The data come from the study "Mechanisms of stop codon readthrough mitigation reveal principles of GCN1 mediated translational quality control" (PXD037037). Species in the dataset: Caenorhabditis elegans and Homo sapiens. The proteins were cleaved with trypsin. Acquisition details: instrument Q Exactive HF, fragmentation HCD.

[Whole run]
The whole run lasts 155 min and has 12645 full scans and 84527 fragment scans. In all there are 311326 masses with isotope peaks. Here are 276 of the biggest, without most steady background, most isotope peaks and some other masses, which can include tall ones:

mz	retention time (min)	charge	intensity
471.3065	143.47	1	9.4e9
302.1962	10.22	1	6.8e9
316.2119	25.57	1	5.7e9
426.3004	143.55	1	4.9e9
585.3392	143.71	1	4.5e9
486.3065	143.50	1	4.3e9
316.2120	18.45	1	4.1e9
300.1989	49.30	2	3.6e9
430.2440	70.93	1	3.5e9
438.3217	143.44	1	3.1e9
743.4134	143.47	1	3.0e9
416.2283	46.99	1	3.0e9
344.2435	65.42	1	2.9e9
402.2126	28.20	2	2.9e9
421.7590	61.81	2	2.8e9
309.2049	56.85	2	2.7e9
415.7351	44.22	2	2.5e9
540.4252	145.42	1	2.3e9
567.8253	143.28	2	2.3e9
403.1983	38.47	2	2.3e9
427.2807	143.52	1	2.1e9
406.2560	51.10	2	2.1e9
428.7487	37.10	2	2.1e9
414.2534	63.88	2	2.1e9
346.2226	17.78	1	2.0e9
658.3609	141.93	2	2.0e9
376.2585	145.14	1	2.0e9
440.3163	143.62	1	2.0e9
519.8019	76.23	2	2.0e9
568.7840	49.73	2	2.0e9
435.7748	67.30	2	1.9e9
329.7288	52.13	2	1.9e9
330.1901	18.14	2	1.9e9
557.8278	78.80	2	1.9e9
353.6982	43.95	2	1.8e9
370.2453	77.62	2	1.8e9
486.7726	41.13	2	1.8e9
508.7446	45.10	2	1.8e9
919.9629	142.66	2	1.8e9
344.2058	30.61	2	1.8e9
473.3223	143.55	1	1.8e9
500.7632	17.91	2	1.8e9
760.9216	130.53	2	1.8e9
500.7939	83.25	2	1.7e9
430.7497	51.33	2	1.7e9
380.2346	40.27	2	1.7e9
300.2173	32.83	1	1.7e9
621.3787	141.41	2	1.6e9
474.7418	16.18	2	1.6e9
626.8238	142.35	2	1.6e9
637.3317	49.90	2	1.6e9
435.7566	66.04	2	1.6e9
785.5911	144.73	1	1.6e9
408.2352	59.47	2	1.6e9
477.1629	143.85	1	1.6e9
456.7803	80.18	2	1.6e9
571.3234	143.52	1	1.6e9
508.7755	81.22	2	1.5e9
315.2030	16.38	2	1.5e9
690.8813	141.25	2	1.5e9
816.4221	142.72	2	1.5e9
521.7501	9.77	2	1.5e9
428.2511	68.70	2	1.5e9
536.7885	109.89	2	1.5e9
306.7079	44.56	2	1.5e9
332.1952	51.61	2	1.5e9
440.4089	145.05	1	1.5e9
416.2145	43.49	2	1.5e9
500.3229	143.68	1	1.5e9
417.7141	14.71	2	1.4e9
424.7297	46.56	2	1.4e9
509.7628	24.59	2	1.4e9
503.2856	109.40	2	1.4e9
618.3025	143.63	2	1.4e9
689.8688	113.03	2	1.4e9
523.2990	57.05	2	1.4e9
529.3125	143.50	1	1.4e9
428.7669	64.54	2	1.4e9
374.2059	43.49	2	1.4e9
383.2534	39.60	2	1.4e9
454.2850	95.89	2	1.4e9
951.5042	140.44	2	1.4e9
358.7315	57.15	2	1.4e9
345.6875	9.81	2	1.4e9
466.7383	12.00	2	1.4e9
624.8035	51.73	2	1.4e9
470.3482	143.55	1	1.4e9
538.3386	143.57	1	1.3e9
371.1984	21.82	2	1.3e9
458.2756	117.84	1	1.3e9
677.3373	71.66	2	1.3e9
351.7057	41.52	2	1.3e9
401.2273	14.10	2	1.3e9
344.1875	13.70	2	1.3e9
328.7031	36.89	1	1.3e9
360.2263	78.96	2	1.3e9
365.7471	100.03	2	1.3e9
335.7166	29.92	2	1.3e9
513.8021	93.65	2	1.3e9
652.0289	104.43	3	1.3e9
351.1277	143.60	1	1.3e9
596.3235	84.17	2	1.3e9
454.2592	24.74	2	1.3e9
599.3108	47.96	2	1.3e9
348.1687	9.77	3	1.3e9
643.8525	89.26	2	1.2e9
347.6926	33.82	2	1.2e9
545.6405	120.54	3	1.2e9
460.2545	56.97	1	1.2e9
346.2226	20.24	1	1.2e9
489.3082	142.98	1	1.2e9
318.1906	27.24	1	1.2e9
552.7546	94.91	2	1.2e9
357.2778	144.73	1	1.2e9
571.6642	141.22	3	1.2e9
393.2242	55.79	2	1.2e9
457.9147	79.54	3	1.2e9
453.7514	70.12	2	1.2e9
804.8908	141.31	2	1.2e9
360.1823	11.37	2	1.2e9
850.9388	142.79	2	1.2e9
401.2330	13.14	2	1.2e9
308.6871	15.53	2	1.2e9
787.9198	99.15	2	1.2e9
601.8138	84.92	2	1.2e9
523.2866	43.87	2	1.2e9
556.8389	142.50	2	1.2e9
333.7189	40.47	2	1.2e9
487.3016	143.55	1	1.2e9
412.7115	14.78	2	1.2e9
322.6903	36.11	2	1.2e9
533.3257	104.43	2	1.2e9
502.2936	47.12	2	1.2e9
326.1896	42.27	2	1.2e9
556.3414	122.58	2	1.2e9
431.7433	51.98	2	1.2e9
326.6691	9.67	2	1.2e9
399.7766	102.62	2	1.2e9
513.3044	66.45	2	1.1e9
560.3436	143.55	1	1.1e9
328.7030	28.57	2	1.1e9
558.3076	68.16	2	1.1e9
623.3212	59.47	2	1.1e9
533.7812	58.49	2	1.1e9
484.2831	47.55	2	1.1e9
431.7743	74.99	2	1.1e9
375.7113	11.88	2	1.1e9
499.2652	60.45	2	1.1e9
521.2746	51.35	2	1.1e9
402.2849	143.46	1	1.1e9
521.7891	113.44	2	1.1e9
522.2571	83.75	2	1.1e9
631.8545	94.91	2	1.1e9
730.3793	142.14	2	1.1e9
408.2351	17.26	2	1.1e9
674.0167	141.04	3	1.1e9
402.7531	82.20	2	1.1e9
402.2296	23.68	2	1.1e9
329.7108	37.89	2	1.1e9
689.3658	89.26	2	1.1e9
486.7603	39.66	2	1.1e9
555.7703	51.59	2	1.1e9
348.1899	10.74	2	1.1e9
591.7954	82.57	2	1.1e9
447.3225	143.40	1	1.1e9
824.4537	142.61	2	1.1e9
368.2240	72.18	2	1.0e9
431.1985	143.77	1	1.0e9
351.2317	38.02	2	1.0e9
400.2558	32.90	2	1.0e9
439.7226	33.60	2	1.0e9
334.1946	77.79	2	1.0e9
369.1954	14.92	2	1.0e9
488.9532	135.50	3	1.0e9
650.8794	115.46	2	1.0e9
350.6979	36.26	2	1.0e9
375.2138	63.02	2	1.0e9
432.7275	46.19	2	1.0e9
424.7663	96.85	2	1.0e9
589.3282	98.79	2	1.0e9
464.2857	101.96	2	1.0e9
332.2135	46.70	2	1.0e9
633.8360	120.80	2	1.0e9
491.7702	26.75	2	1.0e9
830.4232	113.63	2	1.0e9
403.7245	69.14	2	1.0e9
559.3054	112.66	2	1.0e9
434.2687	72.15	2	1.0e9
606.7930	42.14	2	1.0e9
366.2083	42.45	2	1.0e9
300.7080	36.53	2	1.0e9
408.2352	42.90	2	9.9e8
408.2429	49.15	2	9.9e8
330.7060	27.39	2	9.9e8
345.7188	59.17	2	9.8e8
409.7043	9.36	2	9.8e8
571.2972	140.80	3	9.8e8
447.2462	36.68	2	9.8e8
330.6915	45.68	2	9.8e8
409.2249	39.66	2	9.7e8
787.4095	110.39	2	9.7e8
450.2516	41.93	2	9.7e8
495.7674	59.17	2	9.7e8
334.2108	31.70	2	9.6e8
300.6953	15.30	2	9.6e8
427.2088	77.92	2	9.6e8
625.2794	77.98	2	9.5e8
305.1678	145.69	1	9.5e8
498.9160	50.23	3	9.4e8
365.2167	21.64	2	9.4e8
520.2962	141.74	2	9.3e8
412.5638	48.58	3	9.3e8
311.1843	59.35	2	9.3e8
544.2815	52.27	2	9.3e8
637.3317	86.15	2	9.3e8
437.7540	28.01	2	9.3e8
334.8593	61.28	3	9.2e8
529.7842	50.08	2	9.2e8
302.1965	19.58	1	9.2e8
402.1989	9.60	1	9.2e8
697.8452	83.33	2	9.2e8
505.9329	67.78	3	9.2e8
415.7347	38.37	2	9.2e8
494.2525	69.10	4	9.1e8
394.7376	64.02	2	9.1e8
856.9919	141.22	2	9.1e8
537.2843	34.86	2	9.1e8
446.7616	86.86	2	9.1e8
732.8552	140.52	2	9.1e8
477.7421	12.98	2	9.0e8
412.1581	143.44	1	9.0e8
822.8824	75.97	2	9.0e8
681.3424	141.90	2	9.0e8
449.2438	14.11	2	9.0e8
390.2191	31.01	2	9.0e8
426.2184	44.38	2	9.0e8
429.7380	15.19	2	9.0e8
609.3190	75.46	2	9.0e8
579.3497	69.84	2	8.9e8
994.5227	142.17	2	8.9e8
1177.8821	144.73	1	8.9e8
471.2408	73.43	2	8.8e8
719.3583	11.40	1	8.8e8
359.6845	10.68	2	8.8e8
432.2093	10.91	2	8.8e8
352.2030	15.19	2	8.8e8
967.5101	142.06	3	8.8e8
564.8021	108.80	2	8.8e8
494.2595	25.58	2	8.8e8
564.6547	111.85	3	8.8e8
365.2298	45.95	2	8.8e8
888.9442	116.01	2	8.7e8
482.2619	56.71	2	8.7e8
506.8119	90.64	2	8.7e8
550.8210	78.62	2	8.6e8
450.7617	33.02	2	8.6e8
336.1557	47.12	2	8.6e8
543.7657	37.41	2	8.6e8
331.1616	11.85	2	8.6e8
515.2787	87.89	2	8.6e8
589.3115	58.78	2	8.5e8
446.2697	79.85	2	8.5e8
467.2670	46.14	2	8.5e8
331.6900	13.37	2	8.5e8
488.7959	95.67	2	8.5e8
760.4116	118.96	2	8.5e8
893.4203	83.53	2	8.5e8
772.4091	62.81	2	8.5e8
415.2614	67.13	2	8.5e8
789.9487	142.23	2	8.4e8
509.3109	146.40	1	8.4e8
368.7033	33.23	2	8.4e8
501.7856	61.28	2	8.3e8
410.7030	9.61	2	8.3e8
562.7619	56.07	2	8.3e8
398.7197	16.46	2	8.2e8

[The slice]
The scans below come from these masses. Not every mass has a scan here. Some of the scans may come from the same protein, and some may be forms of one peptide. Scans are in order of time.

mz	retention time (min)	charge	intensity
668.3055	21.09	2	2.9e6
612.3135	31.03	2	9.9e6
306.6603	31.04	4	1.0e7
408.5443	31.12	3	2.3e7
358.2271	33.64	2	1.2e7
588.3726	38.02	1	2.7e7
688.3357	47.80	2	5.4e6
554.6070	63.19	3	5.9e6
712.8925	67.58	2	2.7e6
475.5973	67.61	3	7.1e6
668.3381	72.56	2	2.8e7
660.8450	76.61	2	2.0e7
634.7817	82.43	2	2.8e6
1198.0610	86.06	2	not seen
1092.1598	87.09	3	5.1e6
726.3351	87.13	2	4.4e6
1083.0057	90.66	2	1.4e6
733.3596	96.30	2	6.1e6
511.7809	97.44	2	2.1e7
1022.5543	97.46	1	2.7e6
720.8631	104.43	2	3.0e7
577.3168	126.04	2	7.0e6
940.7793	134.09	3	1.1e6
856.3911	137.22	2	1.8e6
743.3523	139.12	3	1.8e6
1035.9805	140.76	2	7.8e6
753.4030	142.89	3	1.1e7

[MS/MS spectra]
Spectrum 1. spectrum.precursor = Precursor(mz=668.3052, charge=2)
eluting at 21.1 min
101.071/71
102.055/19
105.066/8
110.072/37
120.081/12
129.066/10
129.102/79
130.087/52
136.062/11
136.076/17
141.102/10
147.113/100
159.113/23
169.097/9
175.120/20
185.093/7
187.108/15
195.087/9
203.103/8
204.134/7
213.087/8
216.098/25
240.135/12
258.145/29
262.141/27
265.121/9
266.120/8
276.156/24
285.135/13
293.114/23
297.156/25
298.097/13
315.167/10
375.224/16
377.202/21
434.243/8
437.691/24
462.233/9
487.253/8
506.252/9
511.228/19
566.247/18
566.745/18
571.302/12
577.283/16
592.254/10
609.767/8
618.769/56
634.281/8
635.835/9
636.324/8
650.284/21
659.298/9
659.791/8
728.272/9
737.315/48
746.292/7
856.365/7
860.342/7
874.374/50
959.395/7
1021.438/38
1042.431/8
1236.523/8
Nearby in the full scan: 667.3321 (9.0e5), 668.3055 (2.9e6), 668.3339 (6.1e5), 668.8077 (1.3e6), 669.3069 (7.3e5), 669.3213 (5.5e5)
Peaks accounted for: 147.113 y1; 276.156 y2; 377.202 y3; 506.252 y4; 577.283 y5; 737.315 y6; 874.374 y7; 437.691 y7^2; 1021.438 y8; 511.228 y8^2; 1236.523 y10; 618.769 y10^2; 187.108 b2; 315.167 b3; 462.233 b4; 959.395 b8; 129.102 y1-H2O; 130.087 y1-NH3; 258.145 y2-H2O; 856.365 y7-H2O; 566.247 y9-H2O^2; 566.745 y9-NH3^2; 609.767 y10-H2O^2; 169.097 b2-H2O; 297.156 b3-H2O; 1042.431 b9-H2O; 159.113 a2; 434.243 a4; 659.298 parent-H2O^2; 659.791 parent-NH3^2; 216.098 SQ internal; 285.135 FH internal; 298.097 HC[+57.0215] internal; 101.071 imm. Q; 102.055 imm. E; 110.072 imm. H; 120.081 imm. F
Rank 1: VSQFHC[+57.0215]AETEK 0.99
From: 2,3-bisphosphoglycerate-independent phosphoglycerate mutase (ipgm-1, G5EFZ1)

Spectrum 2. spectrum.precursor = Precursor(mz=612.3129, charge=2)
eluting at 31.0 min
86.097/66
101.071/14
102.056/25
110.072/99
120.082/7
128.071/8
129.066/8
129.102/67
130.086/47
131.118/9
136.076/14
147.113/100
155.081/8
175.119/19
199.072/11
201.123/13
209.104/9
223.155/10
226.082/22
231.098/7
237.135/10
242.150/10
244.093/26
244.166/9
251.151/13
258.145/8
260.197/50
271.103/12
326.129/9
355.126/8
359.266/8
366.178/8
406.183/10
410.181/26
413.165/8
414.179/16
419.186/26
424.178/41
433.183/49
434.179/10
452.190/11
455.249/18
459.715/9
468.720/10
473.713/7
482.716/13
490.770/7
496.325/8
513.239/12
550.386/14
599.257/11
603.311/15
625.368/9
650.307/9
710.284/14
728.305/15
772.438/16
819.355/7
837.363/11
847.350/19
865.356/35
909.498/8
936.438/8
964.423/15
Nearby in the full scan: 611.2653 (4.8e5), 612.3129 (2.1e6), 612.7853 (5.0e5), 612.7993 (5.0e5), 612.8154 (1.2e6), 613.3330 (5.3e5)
Peaks accounted for: 147.113 y1; 260.197 y2; 359.266 y3; 496.325 y4; 625.368 y5; 772.438 y6; 909.498 y7; 455.249 y7^2; 490.770 y8^2; 244.093 b2; 452.190 b4; 599.257 b5; 728.305 b6; 865.356 b7; 433.183 b7^2; 964.423 b8; 482.716 b8^2; 129.102 y1-H2O; 130.086 y1-NH3; 226.082 b2-H2O; 434.179 b4-H2O; 710.284 b6-H2O; 847.350 b7-H2O; 424.178 b7-H2O^2; 473.713 b8-H2O^2; 102.056 a1; 837.363 a7; 936.438 a8; 603.311 parent-H2O^2; 209.104 AH internal; 237.135 HV internal; 366.178 EHV internal; 414.179 HFE internal; 86.097 imm. L/I; 110.072 imm. H; 120.082 imm. F
Rank 1: ENAHFEHVIK 0.99
From: glutamate--tRNA ligase (ears-1, Q23315)

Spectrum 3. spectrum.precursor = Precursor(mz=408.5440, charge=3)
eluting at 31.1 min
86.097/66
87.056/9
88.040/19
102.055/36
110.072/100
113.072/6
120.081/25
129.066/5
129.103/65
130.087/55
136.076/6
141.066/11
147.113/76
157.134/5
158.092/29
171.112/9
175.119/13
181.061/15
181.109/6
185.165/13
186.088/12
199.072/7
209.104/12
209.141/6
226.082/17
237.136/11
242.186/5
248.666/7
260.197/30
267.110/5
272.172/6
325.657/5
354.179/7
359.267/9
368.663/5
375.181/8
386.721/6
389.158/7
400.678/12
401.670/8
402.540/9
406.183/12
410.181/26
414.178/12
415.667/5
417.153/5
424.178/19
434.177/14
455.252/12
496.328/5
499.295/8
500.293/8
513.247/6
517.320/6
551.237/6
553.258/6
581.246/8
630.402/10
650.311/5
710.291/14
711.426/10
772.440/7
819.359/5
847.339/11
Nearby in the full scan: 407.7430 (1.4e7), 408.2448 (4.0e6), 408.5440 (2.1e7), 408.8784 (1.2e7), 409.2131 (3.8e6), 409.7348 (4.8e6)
Same neutral mass as scan 2, at another charge and at about the same time. The peaks in common include scan 2's y1, y2, y3, y4, y6 and y7^2.
Peaks accounted for: 147.113 y1; 260.197 y2; 359.267 y3; 496.328 y4; 248.666 y4^2; 772.440 y6; 386.721 y6^2; 455.252 y7^2; 129.103 y1-H2O; 130.087 y1-NH3; 242.186 y2-H2O; 226.082 b2-H2O; 434.177 b4-H2O; 581.246 b5-H2O; 710.291 b6-H2O; 847.339 b7-H2O; 424.178 b7-H2O^2; 102.055 a1; 402.540 parent-H2O^3; 158.092 NA-CO internal; 181.109 AH-CO internal; 186.088 NA internal; 209.104 AH internal; 209.141 HV-CO internal; 237.136 HV internal; 267.110 EH internal; 414.178 HFE internal; 513.247 FEHV internal; 551.237 HFEH internal; 86.097 imm. L/I; 87.056 imm. N; 110.072 imm. H; 120.081 imm. F
Rank 1: ENAHFEHVIK 0.99
From: glutamate--tRNA ligase (ears-1, Q23315)

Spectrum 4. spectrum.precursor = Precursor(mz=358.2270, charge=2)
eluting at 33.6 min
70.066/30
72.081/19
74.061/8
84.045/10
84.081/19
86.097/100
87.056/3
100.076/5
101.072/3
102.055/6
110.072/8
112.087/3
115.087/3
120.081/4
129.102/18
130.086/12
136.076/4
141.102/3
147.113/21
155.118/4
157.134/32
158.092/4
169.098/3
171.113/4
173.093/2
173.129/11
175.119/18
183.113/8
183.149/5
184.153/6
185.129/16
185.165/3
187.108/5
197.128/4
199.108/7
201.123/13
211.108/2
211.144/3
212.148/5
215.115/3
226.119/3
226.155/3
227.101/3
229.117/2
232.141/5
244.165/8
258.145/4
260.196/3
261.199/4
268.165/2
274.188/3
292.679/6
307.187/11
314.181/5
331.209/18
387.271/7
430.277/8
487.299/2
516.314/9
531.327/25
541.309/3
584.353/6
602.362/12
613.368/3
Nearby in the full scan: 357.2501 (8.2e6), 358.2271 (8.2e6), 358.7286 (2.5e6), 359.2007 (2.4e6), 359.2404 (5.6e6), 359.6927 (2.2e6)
Peaks accounted for: 175.119 y1; 232.141 y2; 331.209 y3; 430.277 y4; 531.327 y5; 602.362 y6; 185.129 b2; 158.092 y1-NH3; 215.115 y2-NH3; 314.181 y3-NH3; 584.353 y6-H2O; 292.679 y6-H2O^2; 268.165 b3-H2O; 157.134 a2; 173.093 AT internal; 173.129 TV-CO internal; 183.113 TV-H2O internal; 201.123 TV internal; 72.081 imm. V; 74.061 imm. T; 86.097 imm. L/I; 112.087 imm. R-NH3
Rank 1: LATVVGR 0.99
From: 2,3-bisphosphoglycerate-independent phosphoglycerate mutase (ipgm-1, G5EFZ1)

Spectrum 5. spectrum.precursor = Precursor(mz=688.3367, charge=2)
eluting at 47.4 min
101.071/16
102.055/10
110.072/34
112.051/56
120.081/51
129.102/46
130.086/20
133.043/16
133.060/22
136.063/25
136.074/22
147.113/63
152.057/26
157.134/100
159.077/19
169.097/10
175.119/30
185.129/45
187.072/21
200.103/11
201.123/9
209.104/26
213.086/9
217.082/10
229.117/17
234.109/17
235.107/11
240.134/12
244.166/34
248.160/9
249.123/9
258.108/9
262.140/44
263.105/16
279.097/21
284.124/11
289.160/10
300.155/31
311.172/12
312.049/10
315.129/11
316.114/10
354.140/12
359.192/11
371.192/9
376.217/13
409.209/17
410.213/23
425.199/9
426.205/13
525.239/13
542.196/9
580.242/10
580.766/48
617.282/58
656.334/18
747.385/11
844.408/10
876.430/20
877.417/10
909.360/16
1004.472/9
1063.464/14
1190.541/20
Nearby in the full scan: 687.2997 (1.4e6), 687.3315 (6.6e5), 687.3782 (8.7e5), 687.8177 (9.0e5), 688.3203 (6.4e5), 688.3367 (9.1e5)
Peaks accounted for: 147.113 y1; 248.160 y2; 376.217 y3; 747.385 y6; 876.430 y7; 1004.472 y8; 1190.541 y10; 185.129 b2; 300.155 b3; 371.192 b4; 129.102 y1-H2O; 130.086 y1-NH3; 359.192 y3-NH3; 157.134 a2; 315.129 DAQ internal; 101.071 imm. Q; 102.055 imm. E
Rank 1: AIDAQEEEIQTK with an M+1 precursor 0.85; AIDAQ[+0.9840]EEEIQTK 0.05
The 1 Da shift has two readings: isotope or deamidation.
From: DH domain-containing protein (rhgf-3, A0A0K3AQN0)

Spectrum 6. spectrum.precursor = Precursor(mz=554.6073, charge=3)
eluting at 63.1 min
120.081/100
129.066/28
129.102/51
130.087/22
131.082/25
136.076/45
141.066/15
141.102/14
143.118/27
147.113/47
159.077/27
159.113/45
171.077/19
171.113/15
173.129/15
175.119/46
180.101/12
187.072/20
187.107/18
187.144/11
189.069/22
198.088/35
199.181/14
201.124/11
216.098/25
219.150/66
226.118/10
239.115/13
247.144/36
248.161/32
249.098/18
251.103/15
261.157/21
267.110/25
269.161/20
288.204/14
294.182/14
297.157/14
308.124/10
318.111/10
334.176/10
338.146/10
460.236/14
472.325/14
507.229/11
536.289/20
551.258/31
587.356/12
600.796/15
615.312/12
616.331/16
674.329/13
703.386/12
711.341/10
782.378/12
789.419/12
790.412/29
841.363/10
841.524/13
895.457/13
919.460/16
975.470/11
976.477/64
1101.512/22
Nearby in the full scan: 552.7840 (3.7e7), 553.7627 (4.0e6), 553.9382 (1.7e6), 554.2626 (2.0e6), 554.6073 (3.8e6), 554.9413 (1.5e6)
Peaks accounted for: 147.113 y1; 261.157 y2; 131.082 y2^2; 536.289 y4; 1101.512 y9; 551.258 y9^2; 600.796 y10^2; 674.329 y11^2; 129.066 b2; 216.098 b3; 129.102 y1-H2O; 130.087 y1-NH3; 507.229 y8-NH3^2; 198.088 b3-H2O; 297.157 b4-H2O; 334.176 SVF internal; 120.081 imm. F
Rank 1: GASVFVAQDNHFQNK 0.99
From: AB hydrolase-1 domain-containing protein (CELE_Y73C8B.3, Q9N4E2)
Likely co-fragmented peptide: MGESDDAILR (2+), giving 175.119 y1; 189.069 b2; 288.204 y2; 318.111 b3; 472.325 y4; 587.356 y5; 975.470 y9

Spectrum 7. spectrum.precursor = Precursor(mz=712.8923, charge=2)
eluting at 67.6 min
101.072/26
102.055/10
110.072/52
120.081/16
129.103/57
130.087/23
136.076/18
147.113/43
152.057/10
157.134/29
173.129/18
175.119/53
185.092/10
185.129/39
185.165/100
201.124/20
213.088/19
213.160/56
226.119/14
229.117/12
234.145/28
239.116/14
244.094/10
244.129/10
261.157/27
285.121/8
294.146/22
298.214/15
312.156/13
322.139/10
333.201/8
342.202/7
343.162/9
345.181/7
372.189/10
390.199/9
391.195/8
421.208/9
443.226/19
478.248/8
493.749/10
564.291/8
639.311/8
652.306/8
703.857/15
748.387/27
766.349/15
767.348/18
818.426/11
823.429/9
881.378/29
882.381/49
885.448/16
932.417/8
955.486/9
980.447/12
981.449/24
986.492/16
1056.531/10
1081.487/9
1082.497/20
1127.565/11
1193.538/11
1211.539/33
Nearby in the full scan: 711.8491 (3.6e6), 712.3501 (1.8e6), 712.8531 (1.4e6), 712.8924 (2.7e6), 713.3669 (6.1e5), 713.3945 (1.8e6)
Peaks accounted for: 147.113 y1; 261.157 y2; 390.199 y3; 818.426 y7; 955.486 y8; 478.248 y8^2; 1056.531 y9; 1127.565 y10; 564.291 y10^2; 185.129 b2; 298.214 b3; 823.429 b8; 129.103 y1-H2O; 130.087 y1-NH3; 244.129 y2-NH3; 372.189 y3-H2O; 157.134 a2; 342.202 LVE internal; 343.162 VEN internal; 102.055 imm. E; 110.072 imm. H
Rank 1: ALIATHTDLVENK 0.99
From: Thioredoxin domain-containing protein (txdc-15, Q18810)

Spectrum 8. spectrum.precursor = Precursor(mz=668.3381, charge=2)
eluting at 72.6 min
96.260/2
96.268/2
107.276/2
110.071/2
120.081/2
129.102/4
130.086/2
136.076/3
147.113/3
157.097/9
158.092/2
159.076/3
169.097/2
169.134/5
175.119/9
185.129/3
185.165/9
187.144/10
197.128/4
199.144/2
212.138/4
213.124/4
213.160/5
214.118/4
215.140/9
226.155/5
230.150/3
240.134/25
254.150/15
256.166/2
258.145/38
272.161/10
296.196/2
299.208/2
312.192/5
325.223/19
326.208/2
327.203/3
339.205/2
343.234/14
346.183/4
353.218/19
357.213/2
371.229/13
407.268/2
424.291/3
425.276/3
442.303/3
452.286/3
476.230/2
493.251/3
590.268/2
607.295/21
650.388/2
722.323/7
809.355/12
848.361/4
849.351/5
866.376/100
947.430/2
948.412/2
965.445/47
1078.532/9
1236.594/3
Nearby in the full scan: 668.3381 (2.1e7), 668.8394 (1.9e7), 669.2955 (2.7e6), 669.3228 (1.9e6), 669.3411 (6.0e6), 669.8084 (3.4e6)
Peaks accounted for: 175.119 y1; 346.183 y3; 493.251 y4; 607.295 y5; 722.323 y6; 809.355 y7; 866.376 y8; 965.445 y9; 1078.532 y10; 1236.594 y12; 157.097 b2; 258.145 b3; 371.229 b4; 158.092 y1-NH3; 476.230 y4-NH3; 590.268 y5-NH3; 848.361 y8-H2O; 849.351 y8-NH3; 947.430 y9-H2O; 948.412 y9-NH3; 240.134 b3-H2O; 353.218 b4-H2O; 452.286 b5-H2O; 129.102 a2; 230.150 a3; 343.234 a4; 159.076 GT internal; 185.165 LV-CO internal; 187.144 TL-CO internal; 197.128 TL-H2O internal; 213.160 LV internal; 215.140 TL internal; 254.150 GTL-H2O internal; 272.161 GTL internal; 357.213 LVGS internal; 120.081 imm. F
Rank 1: VGTLVGSDNFGNR 0.99
From: Probable NADH dehydrogenase [ubiquinone] 1 alpha subcomplex subunit 12 (ndua-12, Q9N2W7)

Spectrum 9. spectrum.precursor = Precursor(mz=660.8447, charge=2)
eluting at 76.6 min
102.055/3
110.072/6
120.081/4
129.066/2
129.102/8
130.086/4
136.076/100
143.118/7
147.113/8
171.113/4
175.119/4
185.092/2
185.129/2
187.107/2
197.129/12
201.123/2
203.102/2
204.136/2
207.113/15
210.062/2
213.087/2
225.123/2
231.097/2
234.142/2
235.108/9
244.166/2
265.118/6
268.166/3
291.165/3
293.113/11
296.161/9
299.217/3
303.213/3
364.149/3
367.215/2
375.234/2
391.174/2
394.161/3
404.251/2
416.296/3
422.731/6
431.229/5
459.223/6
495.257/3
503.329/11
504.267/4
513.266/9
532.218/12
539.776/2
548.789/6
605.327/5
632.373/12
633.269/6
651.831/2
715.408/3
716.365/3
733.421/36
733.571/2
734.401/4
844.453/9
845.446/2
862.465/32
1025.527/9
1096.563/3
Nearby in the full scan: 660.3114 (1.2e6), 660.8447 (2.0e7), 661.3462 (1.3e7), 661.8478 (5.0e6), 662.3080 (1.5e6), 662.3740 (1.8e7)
Peaks accounted for: 147.113 y1; 303.213 y2; 416.296 y3; 503.329 y4; 632.373 y5; 733.421 y6; 367.215 y6^2; 862.465 y7; 1025.527 y8; 513.266 y8^2; 1096.563 y9; 548.789 y9^2; 605.327 y10^2; 225.123 b2; 296.161 b3; 459.223 b4; 129.102 y1-H2O; 130.086 y1-NH3; 715.408 y6-H2O; 844.453 y7-H2O; 422.731 y7-H2O^2; 504.267 y8-H2O^2; 539.776 y9-H2O^2; 207.113 b2-H2O; 197.129 a2; 268.166 a3; 431.229 a4; 185.129 IA internal; 201.123 SL internal; 203.102 ET-CO internal; 213.087 ET-H2O internal; 231.097 ET internal; 235.108 AY internal; 265.118 YE-CO internal; 293.113 YE internal; 364.149 AYE internal; 394.161 YET internal; 102.055 imm. E; 136.076 imm. Y
Rank 1: [-17.0265]-QIAYETESLRK 0.99
From: Nematode cuticle collagen N-terminal domain-containing protein (col-160, Q20921)

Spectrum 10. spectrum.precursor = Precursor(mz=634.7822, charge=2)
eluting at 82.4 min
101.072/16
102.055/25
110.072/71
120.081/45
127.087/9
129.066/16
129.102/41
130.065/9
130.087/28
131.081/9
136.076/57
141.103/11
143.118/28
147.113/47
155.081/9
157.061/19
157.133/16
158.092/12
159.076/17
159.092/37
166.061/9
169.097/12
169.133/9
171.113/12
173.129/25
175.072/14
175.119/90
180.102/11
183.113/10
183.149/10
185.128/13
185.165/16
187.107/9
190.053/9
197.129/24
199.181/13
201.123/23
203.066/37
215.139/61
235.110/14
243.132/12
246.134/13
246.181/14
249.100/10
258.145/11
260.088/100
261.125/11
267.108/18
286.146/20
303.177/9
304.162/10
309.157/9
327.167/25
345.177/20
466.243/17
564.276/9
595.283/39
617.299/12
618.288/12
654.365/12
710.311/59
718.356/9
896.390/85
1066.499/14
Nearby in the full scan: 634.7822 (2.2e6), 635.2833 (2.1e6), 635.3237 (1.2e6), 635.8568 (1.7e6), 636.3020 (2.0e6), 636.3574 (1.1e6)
Peaks accounted for: 175.119 y1; 303.177 y2; 466.243 y3; 595.283 y4; 710.311 y5; 896.390 y6; 1066.499 y8; 203.066 b2; 260.088 b3; 158.092 y1-NH3; 175.072 a2; 101.072 imm. Q; 102.055 imm. E; 136.076 imm. Y; 159.092 imm. W
Rank 1: SN[+0.9840]GLWDEYQR 0.98
From: Nematode cuticle collagen N-terminal domain-containing protein (col-160, Q20921)

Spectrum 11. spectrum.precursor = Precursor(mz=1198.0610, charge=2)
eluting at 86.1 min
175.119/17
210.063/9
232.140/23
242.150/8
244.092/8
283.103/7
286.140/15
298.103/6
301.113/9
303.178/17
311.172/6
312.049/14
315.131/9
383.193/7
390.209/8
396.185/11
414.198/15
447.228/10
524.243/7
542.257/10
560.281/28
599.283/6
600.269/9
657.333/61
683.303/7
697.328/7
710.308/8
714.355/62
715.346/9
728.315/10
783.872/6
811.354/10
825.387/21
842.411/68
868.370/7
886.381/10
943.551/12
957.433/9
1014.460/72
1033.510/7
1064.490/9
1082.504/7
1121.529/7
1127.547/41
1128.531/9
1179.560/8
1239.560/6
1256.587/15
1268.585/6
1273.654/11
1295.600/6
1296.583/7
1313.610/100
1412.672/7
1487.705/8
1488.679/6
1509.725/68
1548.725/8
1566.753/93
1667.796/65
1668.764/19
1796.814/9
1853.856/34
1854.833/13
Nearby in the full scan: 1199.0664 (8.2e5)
Peaks accounted for: 175.119 y1; 232.140 y2; 303.178 y3; 390.209 y4; 447.228 y5; 560.281 y6; 657.333 y7; 714.355 y8; 842.411 y9; 957.433 y10; 1014.460 y11; 1127.547 y12; 1256.587 y13; 1313.610 y14; 1412.672 y15; 1509.725 y16; 1566.753 y17; 783.872 y17^2; 1667.796 y18; 1796.814 y19; 1853.856 y20; 242.150 b3; 414.198 b5; 542.257 b6; 599.283 b7; 728.315 b8; 886.381 b10; 1082.504 b12; 1268.585 b14; 697.328 y8-NH3; 825.387 y9-NH3; 1239.560 y13-NH3; 1295.600 y14-H2O; 1296.583 y14-NH3; 1548.725 y17-H2O; 396.185 b5-H2O; 524.243 b6-H2O; 710.308 b8-H2O; 811.354 b9-H2O; 868.370 b10-H2O; 1064.490 b12-H2O; 1121.529 b13-H2O; 244.092 DQ internal; 286.140 LGD internal; 301.113 GDQ internal; 311.172 GPVG internal; 315.131 QGE internal; 383.193 PVGE internal
Rank 1: GALGDQGETGPVGEIGDQGPP[+15.9949]GSAGR 0.90
From: Cuticle collagen 49 (col-49, O44989)

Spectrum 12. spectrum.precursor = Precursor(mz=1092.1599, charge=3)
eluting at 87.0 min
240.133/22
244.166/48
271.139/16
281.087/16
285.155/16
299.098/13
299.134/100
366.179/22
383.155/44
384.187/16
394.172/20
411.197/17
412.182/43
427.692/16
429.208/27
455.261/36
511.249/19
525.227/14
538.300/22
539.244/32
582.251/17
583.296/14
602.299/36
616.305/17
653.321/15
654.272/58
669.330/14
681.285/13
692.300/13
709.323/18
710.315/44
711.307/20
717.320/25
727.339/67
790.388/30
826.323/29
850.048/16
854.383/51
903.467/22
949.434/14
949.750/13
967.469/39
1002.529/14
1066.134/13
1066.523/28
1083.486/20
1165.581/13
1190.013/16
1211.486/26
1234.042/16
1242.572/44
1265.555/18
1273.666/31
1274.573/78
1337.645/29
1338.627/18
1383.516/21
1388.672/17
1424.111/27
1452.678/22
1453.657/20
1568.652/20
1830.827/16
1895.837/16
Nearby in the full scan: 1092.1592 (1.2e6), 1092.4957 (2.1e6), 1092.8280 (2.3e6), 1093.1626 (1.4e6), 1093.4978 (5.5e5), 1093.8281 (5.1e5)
Peaks accounted for: 244.166 y2; 455.261 y4; 602.299 y5; 717.320 y6; 854.383 y7; 427.692 y7^2; 967.469 y8; 1066.523 y9; 1165.581 y10; 583.296 y10^2; 1337.645 y12; 669.330 y12^2; 1452.678 y13; 1083.486 y21^2; 1274.573 y25^2; 429.208 b5; 727.339 b8; 1265.555 b14; 538.300 y5-CH4SO; 653.321 y6-CH4SO; 790.388 y7-CH4SO; 903.467 y8-CH4SO; 1002.529 y9-CH4SO; 1388.672 y13-CH4SO; 1242.572 y25-CH4SO^2; 240.133 b3-H2O; 411.197 b5-H2O; 412.182 b5-NH3; 525.227 b6-NH3; 582.251 b7-NH3; 709.323 b8-H2O; 710.315 b8-NH3; 271.139 NGV internal; 285.155 LGN internal; 299.134 P[+15.9949]GQ internal; 366.179 IHD internal; 383.155 P[+15.9949]GPD internal; 539.244 P[+15.9949]GPDGV internal
Rank 1: GSLGNP[+15.9949]GQP[+15.9949]GPDGVDGDNGVDGDVVIHDM[+15.9949]PNPK 0.35
From: Cuticle collagen 49 (col-49, O44989), if the peptide is right

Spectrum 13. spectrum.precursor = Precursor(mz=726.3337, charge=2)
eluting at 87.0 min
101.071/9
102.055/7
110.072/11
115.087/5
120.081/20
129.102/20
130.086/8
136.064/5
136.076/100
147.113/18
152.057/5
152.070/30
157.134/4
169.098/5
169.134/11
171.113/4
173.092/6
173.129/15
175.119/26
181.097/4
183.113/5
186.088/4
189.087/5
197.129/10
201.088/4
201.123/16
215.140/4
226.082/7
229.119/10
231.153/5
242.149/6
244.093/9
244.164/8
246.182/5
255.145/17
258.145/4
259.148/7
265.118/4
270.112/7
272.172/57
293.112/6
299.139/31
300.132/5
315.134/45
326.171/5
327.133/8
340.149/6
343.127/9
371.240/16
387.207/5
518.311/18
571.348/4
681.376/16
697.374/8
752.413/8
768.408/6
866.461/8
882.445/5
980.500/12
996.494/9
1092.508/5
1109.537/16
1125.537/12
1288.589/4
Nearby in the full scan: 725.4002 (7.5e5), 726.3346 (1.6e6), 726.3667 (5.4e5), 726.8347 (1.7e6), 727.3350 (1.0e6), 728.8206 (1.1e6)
Peaks accounted for: none
Rank 1: no peptide assigned

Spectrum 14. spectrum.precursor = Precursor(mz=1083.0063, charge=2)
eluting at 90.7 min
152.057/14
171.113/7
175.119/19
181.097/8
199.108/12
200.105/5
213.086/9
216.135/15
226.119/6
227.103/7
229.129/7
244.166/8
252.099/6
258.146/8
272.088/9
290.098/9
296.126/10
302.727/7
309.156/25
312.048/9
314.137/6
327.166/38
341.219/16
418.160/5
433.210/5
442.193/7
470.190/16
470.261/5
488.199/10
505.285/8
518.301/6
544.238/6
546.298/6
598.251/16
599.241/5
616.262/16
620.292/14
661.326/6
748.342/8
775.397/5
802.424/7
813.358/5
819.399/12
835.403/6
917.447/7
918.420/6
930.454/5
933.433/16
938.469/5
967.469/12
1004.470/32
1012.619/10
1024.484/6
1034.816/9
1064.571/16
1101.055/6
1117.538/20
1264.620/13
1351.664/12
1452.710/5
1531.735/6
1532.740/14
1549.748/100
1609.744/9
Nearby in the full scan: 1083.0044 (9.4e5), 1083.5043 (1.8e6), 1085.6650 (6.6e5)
Peaks accounted for: 620.292 y5; 748.342 y6; 819.399 y7; 933.433 y8; 1004.470 y9; 1117.538 y10; 1264.620 y11; 1351.664 y12; 1452.710 y13; 1549.748 y14; 775.397 y14^2; 938.469 y17^2; 290.098 b3; 488.199 b5; 616.262 b6; 258.146 y2-H2O; 1531.735 y14-H2O; 1532.740 y14-NH3; 272.088 b3-H2O; 470.190 b5-H2O; 598.251 b6-H2O; 599.241 b6-NH3; 171.113 PT-CO internal; 181.097 PT-H2O internal; 199.108 PT internal; 200.105 AQ internal; 213.086 DP internal; 226.119 QP internal; 296.126 DPT-H2O internal; 309.156 PTQ-H2O internal; 314.137 DPT internal; 327.166 PTQ internal; 433.210 PTSF internal; 442.193 DPTQ internal; 546.298 PTSFI internal
Rank 1: SSDPTQPTSFIANAQSQEEK 0.99
From: CRAL-TRIO domain-containing protein (unc-73, O61528)

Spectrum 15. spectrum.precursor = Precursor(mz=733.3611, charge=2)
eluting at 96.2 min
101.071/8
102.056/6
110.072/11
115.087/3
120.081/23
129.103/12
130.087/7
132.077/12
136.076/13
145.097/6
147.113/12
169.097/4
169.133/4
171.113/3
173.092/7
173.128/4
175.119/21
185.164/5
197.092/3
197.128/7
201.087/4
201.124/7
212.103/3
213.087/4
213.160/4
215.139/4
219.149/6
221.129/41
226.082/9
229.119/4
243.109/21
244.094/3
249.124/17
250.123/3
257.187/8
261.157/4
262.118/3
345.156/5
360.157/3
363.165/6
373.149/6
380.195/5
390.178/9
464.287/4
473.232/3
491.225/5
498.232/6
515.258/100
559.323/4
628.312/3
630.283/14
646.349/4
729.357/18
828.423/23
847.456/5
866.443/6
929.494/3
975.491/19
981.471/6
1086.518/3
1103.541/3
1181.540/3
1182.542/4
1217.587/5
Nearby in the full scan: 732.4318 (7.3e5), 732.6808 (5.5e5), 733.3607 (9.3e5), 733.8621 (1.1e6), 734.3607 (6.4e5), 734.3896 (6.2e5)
Peaks accounted for: 175.119 y1; 515.258 y4; 630.283 y5; 729.357 y6; 828.423 y7; 975.491 y8; 1103.541 y9; 1217.587 y10; 249.124 b2; 363.165 b3; 491.225 b4; 498.232 y4-NH3; 1086.518 y9-NH3; 345.156 b3-H2O; 221.129 a2; 212.103 PN internal; 213.087 DP internal; 226.082 NE-H2O internal; 243.109 NQ internal; 244.094 NE internal; 262.118 FN internal; 390.178 FNQ internal; 101.071 imm. Q; 102.056 imm. E; 120.081 imm. F
Rank 1: TFNQFVVDPNER 0.99
From: Thioredoxin domain-containing protein (txdc-15, Q18810)

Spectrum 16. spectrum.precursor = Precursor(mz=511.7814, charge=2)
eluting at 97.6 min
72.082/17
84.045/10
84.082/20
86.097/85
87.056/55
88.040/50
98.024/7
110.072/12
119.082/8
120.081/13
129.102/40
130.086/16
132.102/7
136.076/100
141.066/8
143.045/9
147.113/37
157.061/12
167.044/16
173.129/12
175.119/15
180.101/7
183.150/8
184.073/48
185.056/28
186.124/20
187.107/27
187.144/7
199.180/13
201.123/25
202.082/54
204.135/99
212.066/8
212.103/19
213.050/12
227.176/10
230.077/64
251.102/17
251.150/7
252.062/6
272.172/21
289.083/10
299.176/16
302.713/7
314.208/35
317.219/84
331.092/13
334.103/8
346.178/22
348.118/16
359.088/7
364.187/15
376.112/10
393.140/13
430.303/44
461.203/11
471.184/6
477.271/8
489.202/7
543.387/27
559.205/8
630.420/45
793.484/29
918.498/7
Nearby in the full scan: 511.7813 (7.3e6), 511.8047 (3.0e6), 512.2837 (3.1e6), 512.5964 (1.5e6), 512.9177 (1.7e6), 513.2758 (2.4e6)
Peaks accounted for: 147.113 y1; 204.135 y2; 317.219 y3; 430.303 y4; 543.387 y5; 630.420 y6; 793.484 y7; 230.077 b2; 393.140 b3; 129.102 y1-H2O; 130.086 y1-NH3; 186.124 y2-H2O; 187.107 y2-NH3; 212.066 b2-H2O; 213.050 b2-NH3; 376.112 b3-NH3; 87.056 a1; 202.082 a2; 173.129 SL-CO internal; 199.180 LL-CO internal; 201.123 SL internal; 227.176 LL internal; 251.102 YS internal; 314.208 SLL internal; 346.178 YSL-H2O internal; 364.187 YSL internal; 477.271 YSLL internal; 84.082 imm. K-NH3; 86.097 imm. L/I; 88.040 imm. D; 136.076 imm. Y
Rank 1: NDYSLLLGK 0.99
From: glutamate--tRNA ligase (ears-1, Q23315)

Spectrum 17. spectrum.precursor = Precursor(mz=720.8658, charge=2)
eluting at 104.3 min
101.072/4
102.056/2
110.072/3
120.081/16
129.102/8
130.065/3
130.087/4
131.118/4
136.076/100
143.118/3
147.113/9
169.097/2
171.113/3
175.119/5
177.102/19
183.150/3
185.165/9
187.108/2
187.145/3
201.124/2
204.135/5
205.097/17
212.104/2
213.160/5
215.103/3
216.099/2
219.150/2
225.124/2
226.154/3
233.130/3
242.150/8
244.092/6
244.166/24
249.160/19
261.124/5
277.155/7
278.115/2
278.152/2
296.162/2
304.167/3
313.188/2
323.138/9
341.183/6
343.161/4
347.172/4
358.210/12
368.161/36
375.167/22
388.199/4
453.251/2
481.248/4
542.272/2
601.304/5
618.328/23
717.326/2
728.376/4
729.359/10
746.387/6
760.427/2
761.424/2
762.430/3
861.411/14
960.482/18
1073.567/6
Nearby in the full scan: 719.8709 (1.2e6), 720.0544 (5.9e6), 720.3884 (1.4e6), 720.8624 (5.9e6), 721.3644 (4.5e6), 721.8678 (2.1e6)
Peaks accounted for: 147.113 y1; 244.166 y2; 358.210 y3; 618.328 y5; 746.387 y6; 861.411 y7; 960.482 y8; 1073.567 y9; 205.097 b2; 368.161 b3; 481.248 b4; 129.102 y1-H2O; 130.087 y1-NH3; 226.154 y2-H2O; 341.183 y3-NH3; 601.304 y5-NH3; 729.359 y6-NH3; 177.102 a2; 453.251 a4; 185.165 IV-CO internal; 187.108 VD-CO internal; 212.104 NP internal; 213.160 IV internal; 215.103 VD internal; 216.099 DQ-CO internal; 233.130 PY-CO internal; 244.092 DQ internal; 249.160 YI-CO internal; 261.124 PY internal; 277.155 YI internal; 278.115 YN internal; 343.161 VDQ internal; 375.167 PYN internal; 101.072 imm. Q; 120.081 imm. F; 136.076 imm. Y
Rank 1: GFYIVDQPYNPK 0.99
From: glutamate--tRNA ligase (ears-1, Q23315)

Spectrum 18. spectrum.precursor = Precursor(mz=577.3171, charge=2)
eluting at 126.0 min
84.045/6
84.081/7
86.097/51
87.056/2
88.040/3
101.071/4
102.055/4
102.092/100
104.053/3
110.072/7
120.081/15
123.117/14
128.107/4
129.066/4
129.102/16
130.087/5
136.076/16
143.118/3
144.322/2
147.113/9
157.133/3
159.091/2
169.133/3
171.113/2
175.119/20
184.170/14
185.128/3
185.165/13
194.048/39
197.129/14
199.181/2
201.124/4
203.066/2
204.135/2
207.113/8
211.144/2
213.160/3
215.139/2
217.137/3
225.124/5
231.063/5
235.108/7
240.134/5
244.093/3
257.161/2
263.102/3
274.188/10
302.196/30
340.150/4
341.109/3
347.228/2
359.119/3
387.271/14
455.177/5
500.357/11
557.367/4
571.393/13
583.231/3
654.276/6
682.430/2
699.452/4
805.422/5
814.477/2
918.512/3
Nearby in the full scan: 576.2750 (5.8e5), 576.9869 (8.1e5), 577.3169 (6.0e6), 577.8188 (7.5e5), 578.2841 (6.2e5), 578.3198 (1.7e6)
Peaks accounted for: 175.119 y1; 274.188 y2; 387.271 y3; 500.357 y4; 571.393 y5; 699.452 y6; 814.477 y7; 225.124 b2; 340.150 b3; 455.177 b4; 583.231 b5; 654.276 b6; 257.161 y2-NH3; 682.430 y6-NH3; 207.113 b2-H2O; 84.045 a1; 197.129 a2; 359.119 DDQ internal; 86.097 imm. L/I; 88.040 imm. D; 101.071 imm. Q
Rank 1: [-17.0265]-QIDDQALLVR 0.99
From: glutamate--tRNA ligase (ears-1, Q23315)

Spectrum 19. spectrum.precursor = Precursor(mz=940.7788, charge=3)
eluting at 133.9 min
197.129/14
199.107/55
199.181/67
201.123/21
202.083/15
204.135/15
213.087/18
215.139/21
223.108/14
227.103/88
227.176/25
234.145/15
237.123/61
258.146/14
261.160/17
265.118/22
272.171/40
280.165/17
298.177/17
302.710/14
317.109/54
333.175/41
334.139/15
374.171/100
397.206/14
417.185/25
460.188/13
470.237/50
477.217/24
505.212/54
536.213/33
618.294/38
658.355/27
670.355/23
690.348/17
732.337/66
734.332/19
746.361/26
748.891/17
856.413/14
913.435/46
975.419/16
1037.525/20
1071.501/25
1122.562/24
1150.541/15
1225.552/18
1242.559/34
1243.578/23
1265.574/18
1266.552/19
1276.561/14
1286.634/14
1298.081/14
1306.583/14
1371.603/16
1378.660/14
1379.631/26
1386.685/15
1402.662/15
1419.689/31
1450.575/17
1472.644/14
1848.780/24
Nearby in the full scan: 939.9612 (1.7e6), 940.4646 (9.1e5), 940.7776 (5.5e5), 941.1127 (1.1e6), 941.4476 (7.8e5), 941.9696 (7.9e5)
Peaks accounted for: 333.175 y3; 470.237 y4; 670.355 y6; 856.413 y8; 913.435 y9; 1071.501 y11; 1242.559 y13; 1371.603 y14; 1472.644 y15; 1848.780 y19; 227.176 b2; 258.146 y2-H2O; 227.103 y4-NH3^2; 1225.552 y13-NH3; 199.181 a2; 374.171 PEF internal; 505.212 PEFM internal; 618.294 PEFMI internal
Rank 1: IIPEFMIQGGDFTEGNGTGGESIHGEK 0.90
From: Peptidyl-prolyl cis-trans isomerase 2 (cyn-2, P52010)

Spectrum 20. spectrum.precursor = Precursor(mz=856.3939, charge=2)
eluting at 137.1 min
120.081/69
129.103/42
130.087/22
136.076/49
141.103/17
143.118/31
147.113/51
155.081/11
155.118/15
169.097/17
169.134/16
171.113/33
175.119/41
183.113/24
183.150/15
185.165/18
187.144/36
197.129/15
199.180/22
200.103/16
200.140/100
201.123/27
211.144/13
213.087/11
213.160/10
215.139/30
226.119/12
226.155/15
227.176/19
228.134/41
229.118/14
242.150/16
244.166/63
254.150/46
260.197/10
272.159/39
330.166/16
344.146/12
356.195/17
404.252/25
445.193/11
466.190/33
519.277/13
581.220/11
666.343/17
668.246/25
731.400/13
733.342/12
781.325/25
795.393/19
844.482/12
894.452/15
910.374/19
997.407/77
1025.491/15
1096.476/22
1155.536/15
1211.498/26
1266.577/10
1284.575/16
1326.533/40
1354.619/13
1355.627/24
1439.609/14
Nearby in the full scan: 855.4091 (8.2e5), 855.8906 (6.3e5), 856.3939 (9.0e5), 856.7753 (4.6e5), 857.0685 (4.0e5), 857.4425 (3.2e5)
Peaks accounted for: 175.119 y1; 466.190 y3; 581.220 y4; 668.246 y5; 781.325 y6; 910.374 y7; 997.407 y8; 1096.476 y9; 1211.498 y10; 1326.533 y11; 1439.609 y12; 171.113 b2; 272.159 b3; 254.150 b3-H2O; 143.118 a2; 244.166 a3; 330.166 TLD internal; 344.146 LDD internal; 445.193 TLDD internal
Rank 1: GLTLDDVSELSDMC[+57.0215]R with an M+1 precursor 0.99
From: Putative 1-acyl-sn-glycerol-3-phosphate acyltransferase acl-2 (acl-2, Q22267)

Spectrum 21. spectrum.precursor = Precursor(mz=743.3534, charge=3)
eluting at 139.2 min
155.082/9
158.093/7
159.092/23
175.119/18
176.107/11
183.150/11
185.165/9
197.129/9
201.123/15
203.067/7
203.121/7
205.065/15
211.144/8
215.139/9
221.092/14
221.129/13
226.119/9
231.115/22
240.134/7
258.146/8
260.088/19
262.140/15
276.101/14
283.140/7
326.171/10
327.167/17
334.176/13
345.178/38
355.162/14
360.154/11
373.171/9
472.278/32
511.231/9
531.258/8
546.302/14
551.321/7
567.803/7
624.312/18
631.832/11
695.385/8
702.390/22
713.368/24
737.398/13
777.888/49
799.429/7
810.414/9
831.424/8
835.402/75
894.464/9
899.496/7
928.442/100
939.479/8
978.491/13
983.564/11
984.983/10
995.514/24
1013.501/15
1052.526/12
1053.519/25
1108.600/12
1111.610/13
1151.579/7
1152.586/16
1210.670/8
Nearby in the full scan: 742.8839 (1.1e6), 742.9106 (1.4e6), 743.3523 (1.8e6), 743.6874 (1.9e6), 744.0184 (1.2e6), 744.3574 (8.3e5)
Against scan 10, the neutral mass is about 959.49 Da heavier. Shared peaks include scan 10's b2, b3 and y1.
Peaks accounted for: 175.119 y1; 546.302 y6; 702.390 y8; 567.803 y11^2; 631.832 y12^2; 713.368 y13^2; 777.888 y14^2; 835.402 y15^2; 928.442 y16^2; 984.983 y17^2; 1013.501 y18^2; 203.067 b2; 260.088 b3; 373.171 b4; 158.093 y1-NH3; 355.162 b4-H2O; 345.178 a4; 159.092 imm. W
Rank 1: SN[+0.9840]GLWDEYQRFEGVSGVAGR 0.98
From: Nematode cuticle collagen N-terminal domain-containing protein (col-160, Q20921)

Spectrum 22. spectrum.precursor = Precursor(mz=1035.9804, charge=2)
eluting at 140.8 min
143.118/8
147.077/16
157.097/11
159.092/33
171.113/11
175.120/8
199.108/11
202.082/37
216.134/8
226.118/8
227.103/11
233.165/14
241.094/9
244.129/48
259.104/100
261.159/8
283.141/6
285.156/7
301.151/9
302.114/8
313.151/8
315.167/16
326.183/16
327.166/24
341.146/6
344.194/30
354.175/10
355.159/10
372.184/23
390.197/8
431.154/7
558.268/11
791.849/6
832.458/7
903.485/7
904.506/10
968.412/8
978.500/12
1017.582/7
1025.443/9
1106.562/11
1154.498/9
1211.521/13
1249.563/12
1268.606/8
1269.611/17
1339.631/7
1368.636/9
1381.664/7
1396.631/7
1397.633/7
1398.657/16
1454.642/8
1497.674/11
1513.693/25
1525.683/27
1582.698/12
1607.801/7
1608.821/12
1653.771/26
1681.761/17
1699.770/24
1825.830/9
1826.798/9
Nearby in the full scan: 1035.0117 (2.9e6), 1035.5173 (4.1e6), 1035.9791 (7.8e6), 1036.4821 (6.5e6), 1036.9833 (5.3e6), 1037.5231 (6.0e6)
Peaks accounted for: 147.077 y2; 390.197 y5; 978.500 y10; 1106.562 y11; 1269.611 y12; 1398.657 y13; 1513.693 y14; 1699.770 y15; 202.082 b2; 259.104 b3; 372.184 b4; 558.268 b5; 1249.563 b10; 1396.631 b11; 1525.683 b12; 1582.698 b13; 791.849 b13^2; 1681.761 b14; 1825.830 b16; 285.156 y4-H2O; 241.094 b3-H2O; 354.175 b4-H2O; 355.159 b4-NH3; 344.194 a4; 1368.636 a11; 1497.674 a12; 1653.771 a14; 143.118 GL-CO internal; 157.097 GV internal; 171.113 GL internal; 226.118 GVS-H2O internal; 244.129 GVS internal; 301.151 GVSG internal; 302.114 WD internal; 315.167 SGVA internal; 431.154 WDE internal; 159.092 imm. W; 1397.633 b11+i
Rank 1: SNGLWDEYQRFEGVSGVAG 0.99
From: Nematode cuticle collagen N-terminal domain-containing protein (col-160, Q20921)

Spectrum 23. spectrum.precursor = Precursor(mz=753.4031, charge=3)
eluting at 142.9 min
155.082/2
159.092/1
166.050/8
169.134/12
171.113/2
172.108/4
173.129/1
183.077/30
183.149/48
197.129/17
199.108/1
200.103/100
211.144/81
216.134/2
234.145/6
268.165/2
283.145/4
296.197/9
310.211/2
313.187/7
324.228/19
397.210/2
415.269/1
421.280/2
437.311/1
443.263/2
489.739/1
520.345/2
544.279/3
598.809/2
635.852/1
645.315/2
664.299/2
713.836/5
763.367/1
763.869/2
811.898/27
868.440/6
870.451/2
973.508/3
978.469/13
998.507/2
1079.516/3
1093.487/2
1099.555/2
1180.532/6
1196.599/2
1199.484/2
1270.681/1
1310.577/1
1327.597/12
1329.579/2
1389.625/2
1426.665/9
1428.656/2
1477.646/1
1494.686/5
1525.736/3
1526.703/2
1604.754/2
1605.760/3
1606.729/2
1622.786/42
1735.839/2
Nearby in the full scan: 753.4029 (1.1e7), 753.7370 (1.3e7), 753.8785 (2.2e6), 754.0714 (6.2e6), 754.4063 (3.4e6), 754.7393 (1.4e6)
Peaks accounted for: 234.145 y2; 397.210 y3; 199.108 y3^2; 544.279 y4; 978.469 y7; 489.739 y7^2; 1093.487 y8; 1180.532 y9; 1327.597 y10; 664.299 y10^2; 1426.665 y11; 713.836 y11^2; 1525.736 y12; 763.367 y12^2; 1622.786 y13; 811.898 y13^2; 868.440 y14^2; 973.508 y16^2; 200.103 b2; 313.187 b3; 216.134 y2-H2O; 1310.577 y10-NH3; 1605.760 y13-NH3; 183.077 b2-NH3; 172.108 a2; 169.134 PV-CO internal; 183.149 IP-CO internal; 197.129 PV internal; 211.144 IP internal; 296.197 PVV internal; 310.211 IPV internal; 324.228 IPI internal; 421.280 PIIP internal; 437.311 IPII internal; 443.263 PVVF internal; 763.869 y12^2+i
Rank 1: AQIPIIPVVFSDYRDFYSK 0.99
From: Putative 1-acyl-sn-glycerol-3-phosphate acyltransferase acl-2 (acl-2, Q22267)

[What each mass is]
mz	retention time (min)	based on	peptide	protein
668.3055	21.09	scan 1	VSQFHC[+57.0215]AETEK	ipgm-1
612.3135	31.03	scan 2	ENAHFEHVIK	ears-1
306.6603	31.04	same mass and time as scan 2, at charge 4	ENAHFEHVIK	ears-1
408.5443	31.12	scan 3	ENAHFEHVIK	ears-1
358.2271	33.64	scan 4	LATVVGR	ipgm-1
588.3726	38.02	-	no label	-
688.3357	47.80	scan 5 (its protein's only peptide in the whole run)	AIDAQEEEIQTK with an M+1 precursor	rhgf-3 (rests on one peptide)
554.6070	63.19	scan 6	GASVFVAQDNHFQNK	AB hydrolase-1 domain-containing protein (Q9N4E2)
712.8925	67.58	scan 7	ALIATHTDLVENK	txdc-15
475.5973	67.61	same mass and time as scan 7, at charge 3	ALIATHTDLVENK	txdc-15
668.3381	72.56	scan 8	VGTLVGSDNFGNR	ndua-12
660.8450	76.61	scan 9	[-17.0265]-QIAYETESLRK	col-160
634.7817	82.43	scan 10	SN[+0.9840]GLWDEYQR	col-160
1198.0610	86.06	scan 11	GALGDQGETGPVGEIGDQGPP[+15.9949]GSAGR	col-49
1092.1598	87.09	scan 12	GSLGNP[+15.9949]GQP[+15.9949]GPDGVDGDNGVDGDVVIHDM[+15.9949]PNPK (only a guess)	col-49, if the peptide is right
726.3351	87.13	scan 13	no label	-
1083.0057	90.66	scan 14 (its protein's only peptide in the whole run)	SSDPTQPTSFIANAQSQEEK	unc-73 (rests on one peptide)
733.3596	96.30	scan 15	TFNQFVVDPNER	txdc-15
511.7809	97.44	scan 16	NDYSLLLGK	ears-1
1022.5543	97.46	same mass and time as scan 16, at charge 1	NDYSLLLGK	ears-1
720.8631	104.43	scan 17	GFYIVDQPYNPK	ears-1
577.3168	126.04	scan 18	[-17.0265]-QIDDQALLVR	ears-1
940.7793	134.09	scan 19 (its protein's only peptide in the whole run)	IIPEFMIQGGDFTEGNGTGGESIHGEK	cyn-2 (rests on one peptide)
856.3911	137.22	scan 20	GLTLDDVSELSDMC[+57.0215]R with an M+1 precursor	acl-2
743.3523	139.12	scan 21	SN[+0.9840]GLWDEYQRFEGVSGVAGR	col-160
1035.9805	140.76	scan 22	SNGLWDEYQRFEGVSGVAG	col-160
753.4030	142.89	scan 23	AQIPIIPVVFSDYRDFYSK	acl-2

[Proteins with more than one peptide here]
- Scans 1 and 4: 2 peptides of 2,3-bisphosphoglycerate-independent phosphoglycerate mutase (ipgm-1, G5EFZ1). These scans cover residues 204-210 and 349-359 of its 539 residues.
- Scans 2, 3, 16, 17 and 18: 4 peptides of glutamate--tRNA ligase (ears-1, Q23315). These scans cover residues 97-105, 240-249, 675-686 and 1020-1029 of its 1149 residues.
- Scans 7 and 15: 2 peptides of Thioredoxin domain-containing protein (txdc-15, Q18810). These scans cover residues 29-40 and 199-211 of its 325 residues.
- Scans 9, 10, 21 and 22: 4 peptides of Nematode cuticle collagen N-terminal domain-containing protein (col-160, Q20921). These scans cover residues 8-18 and 63-82 of its 317 residues.
- Scans 20 and 23: 2 peptides of Putative 1-acyl-sn-glycerol-3-phosphate acyltransferase acl-2 (acl-2, Q22267). These scans cover residues 195-213 and 236-250 of its 282 residues.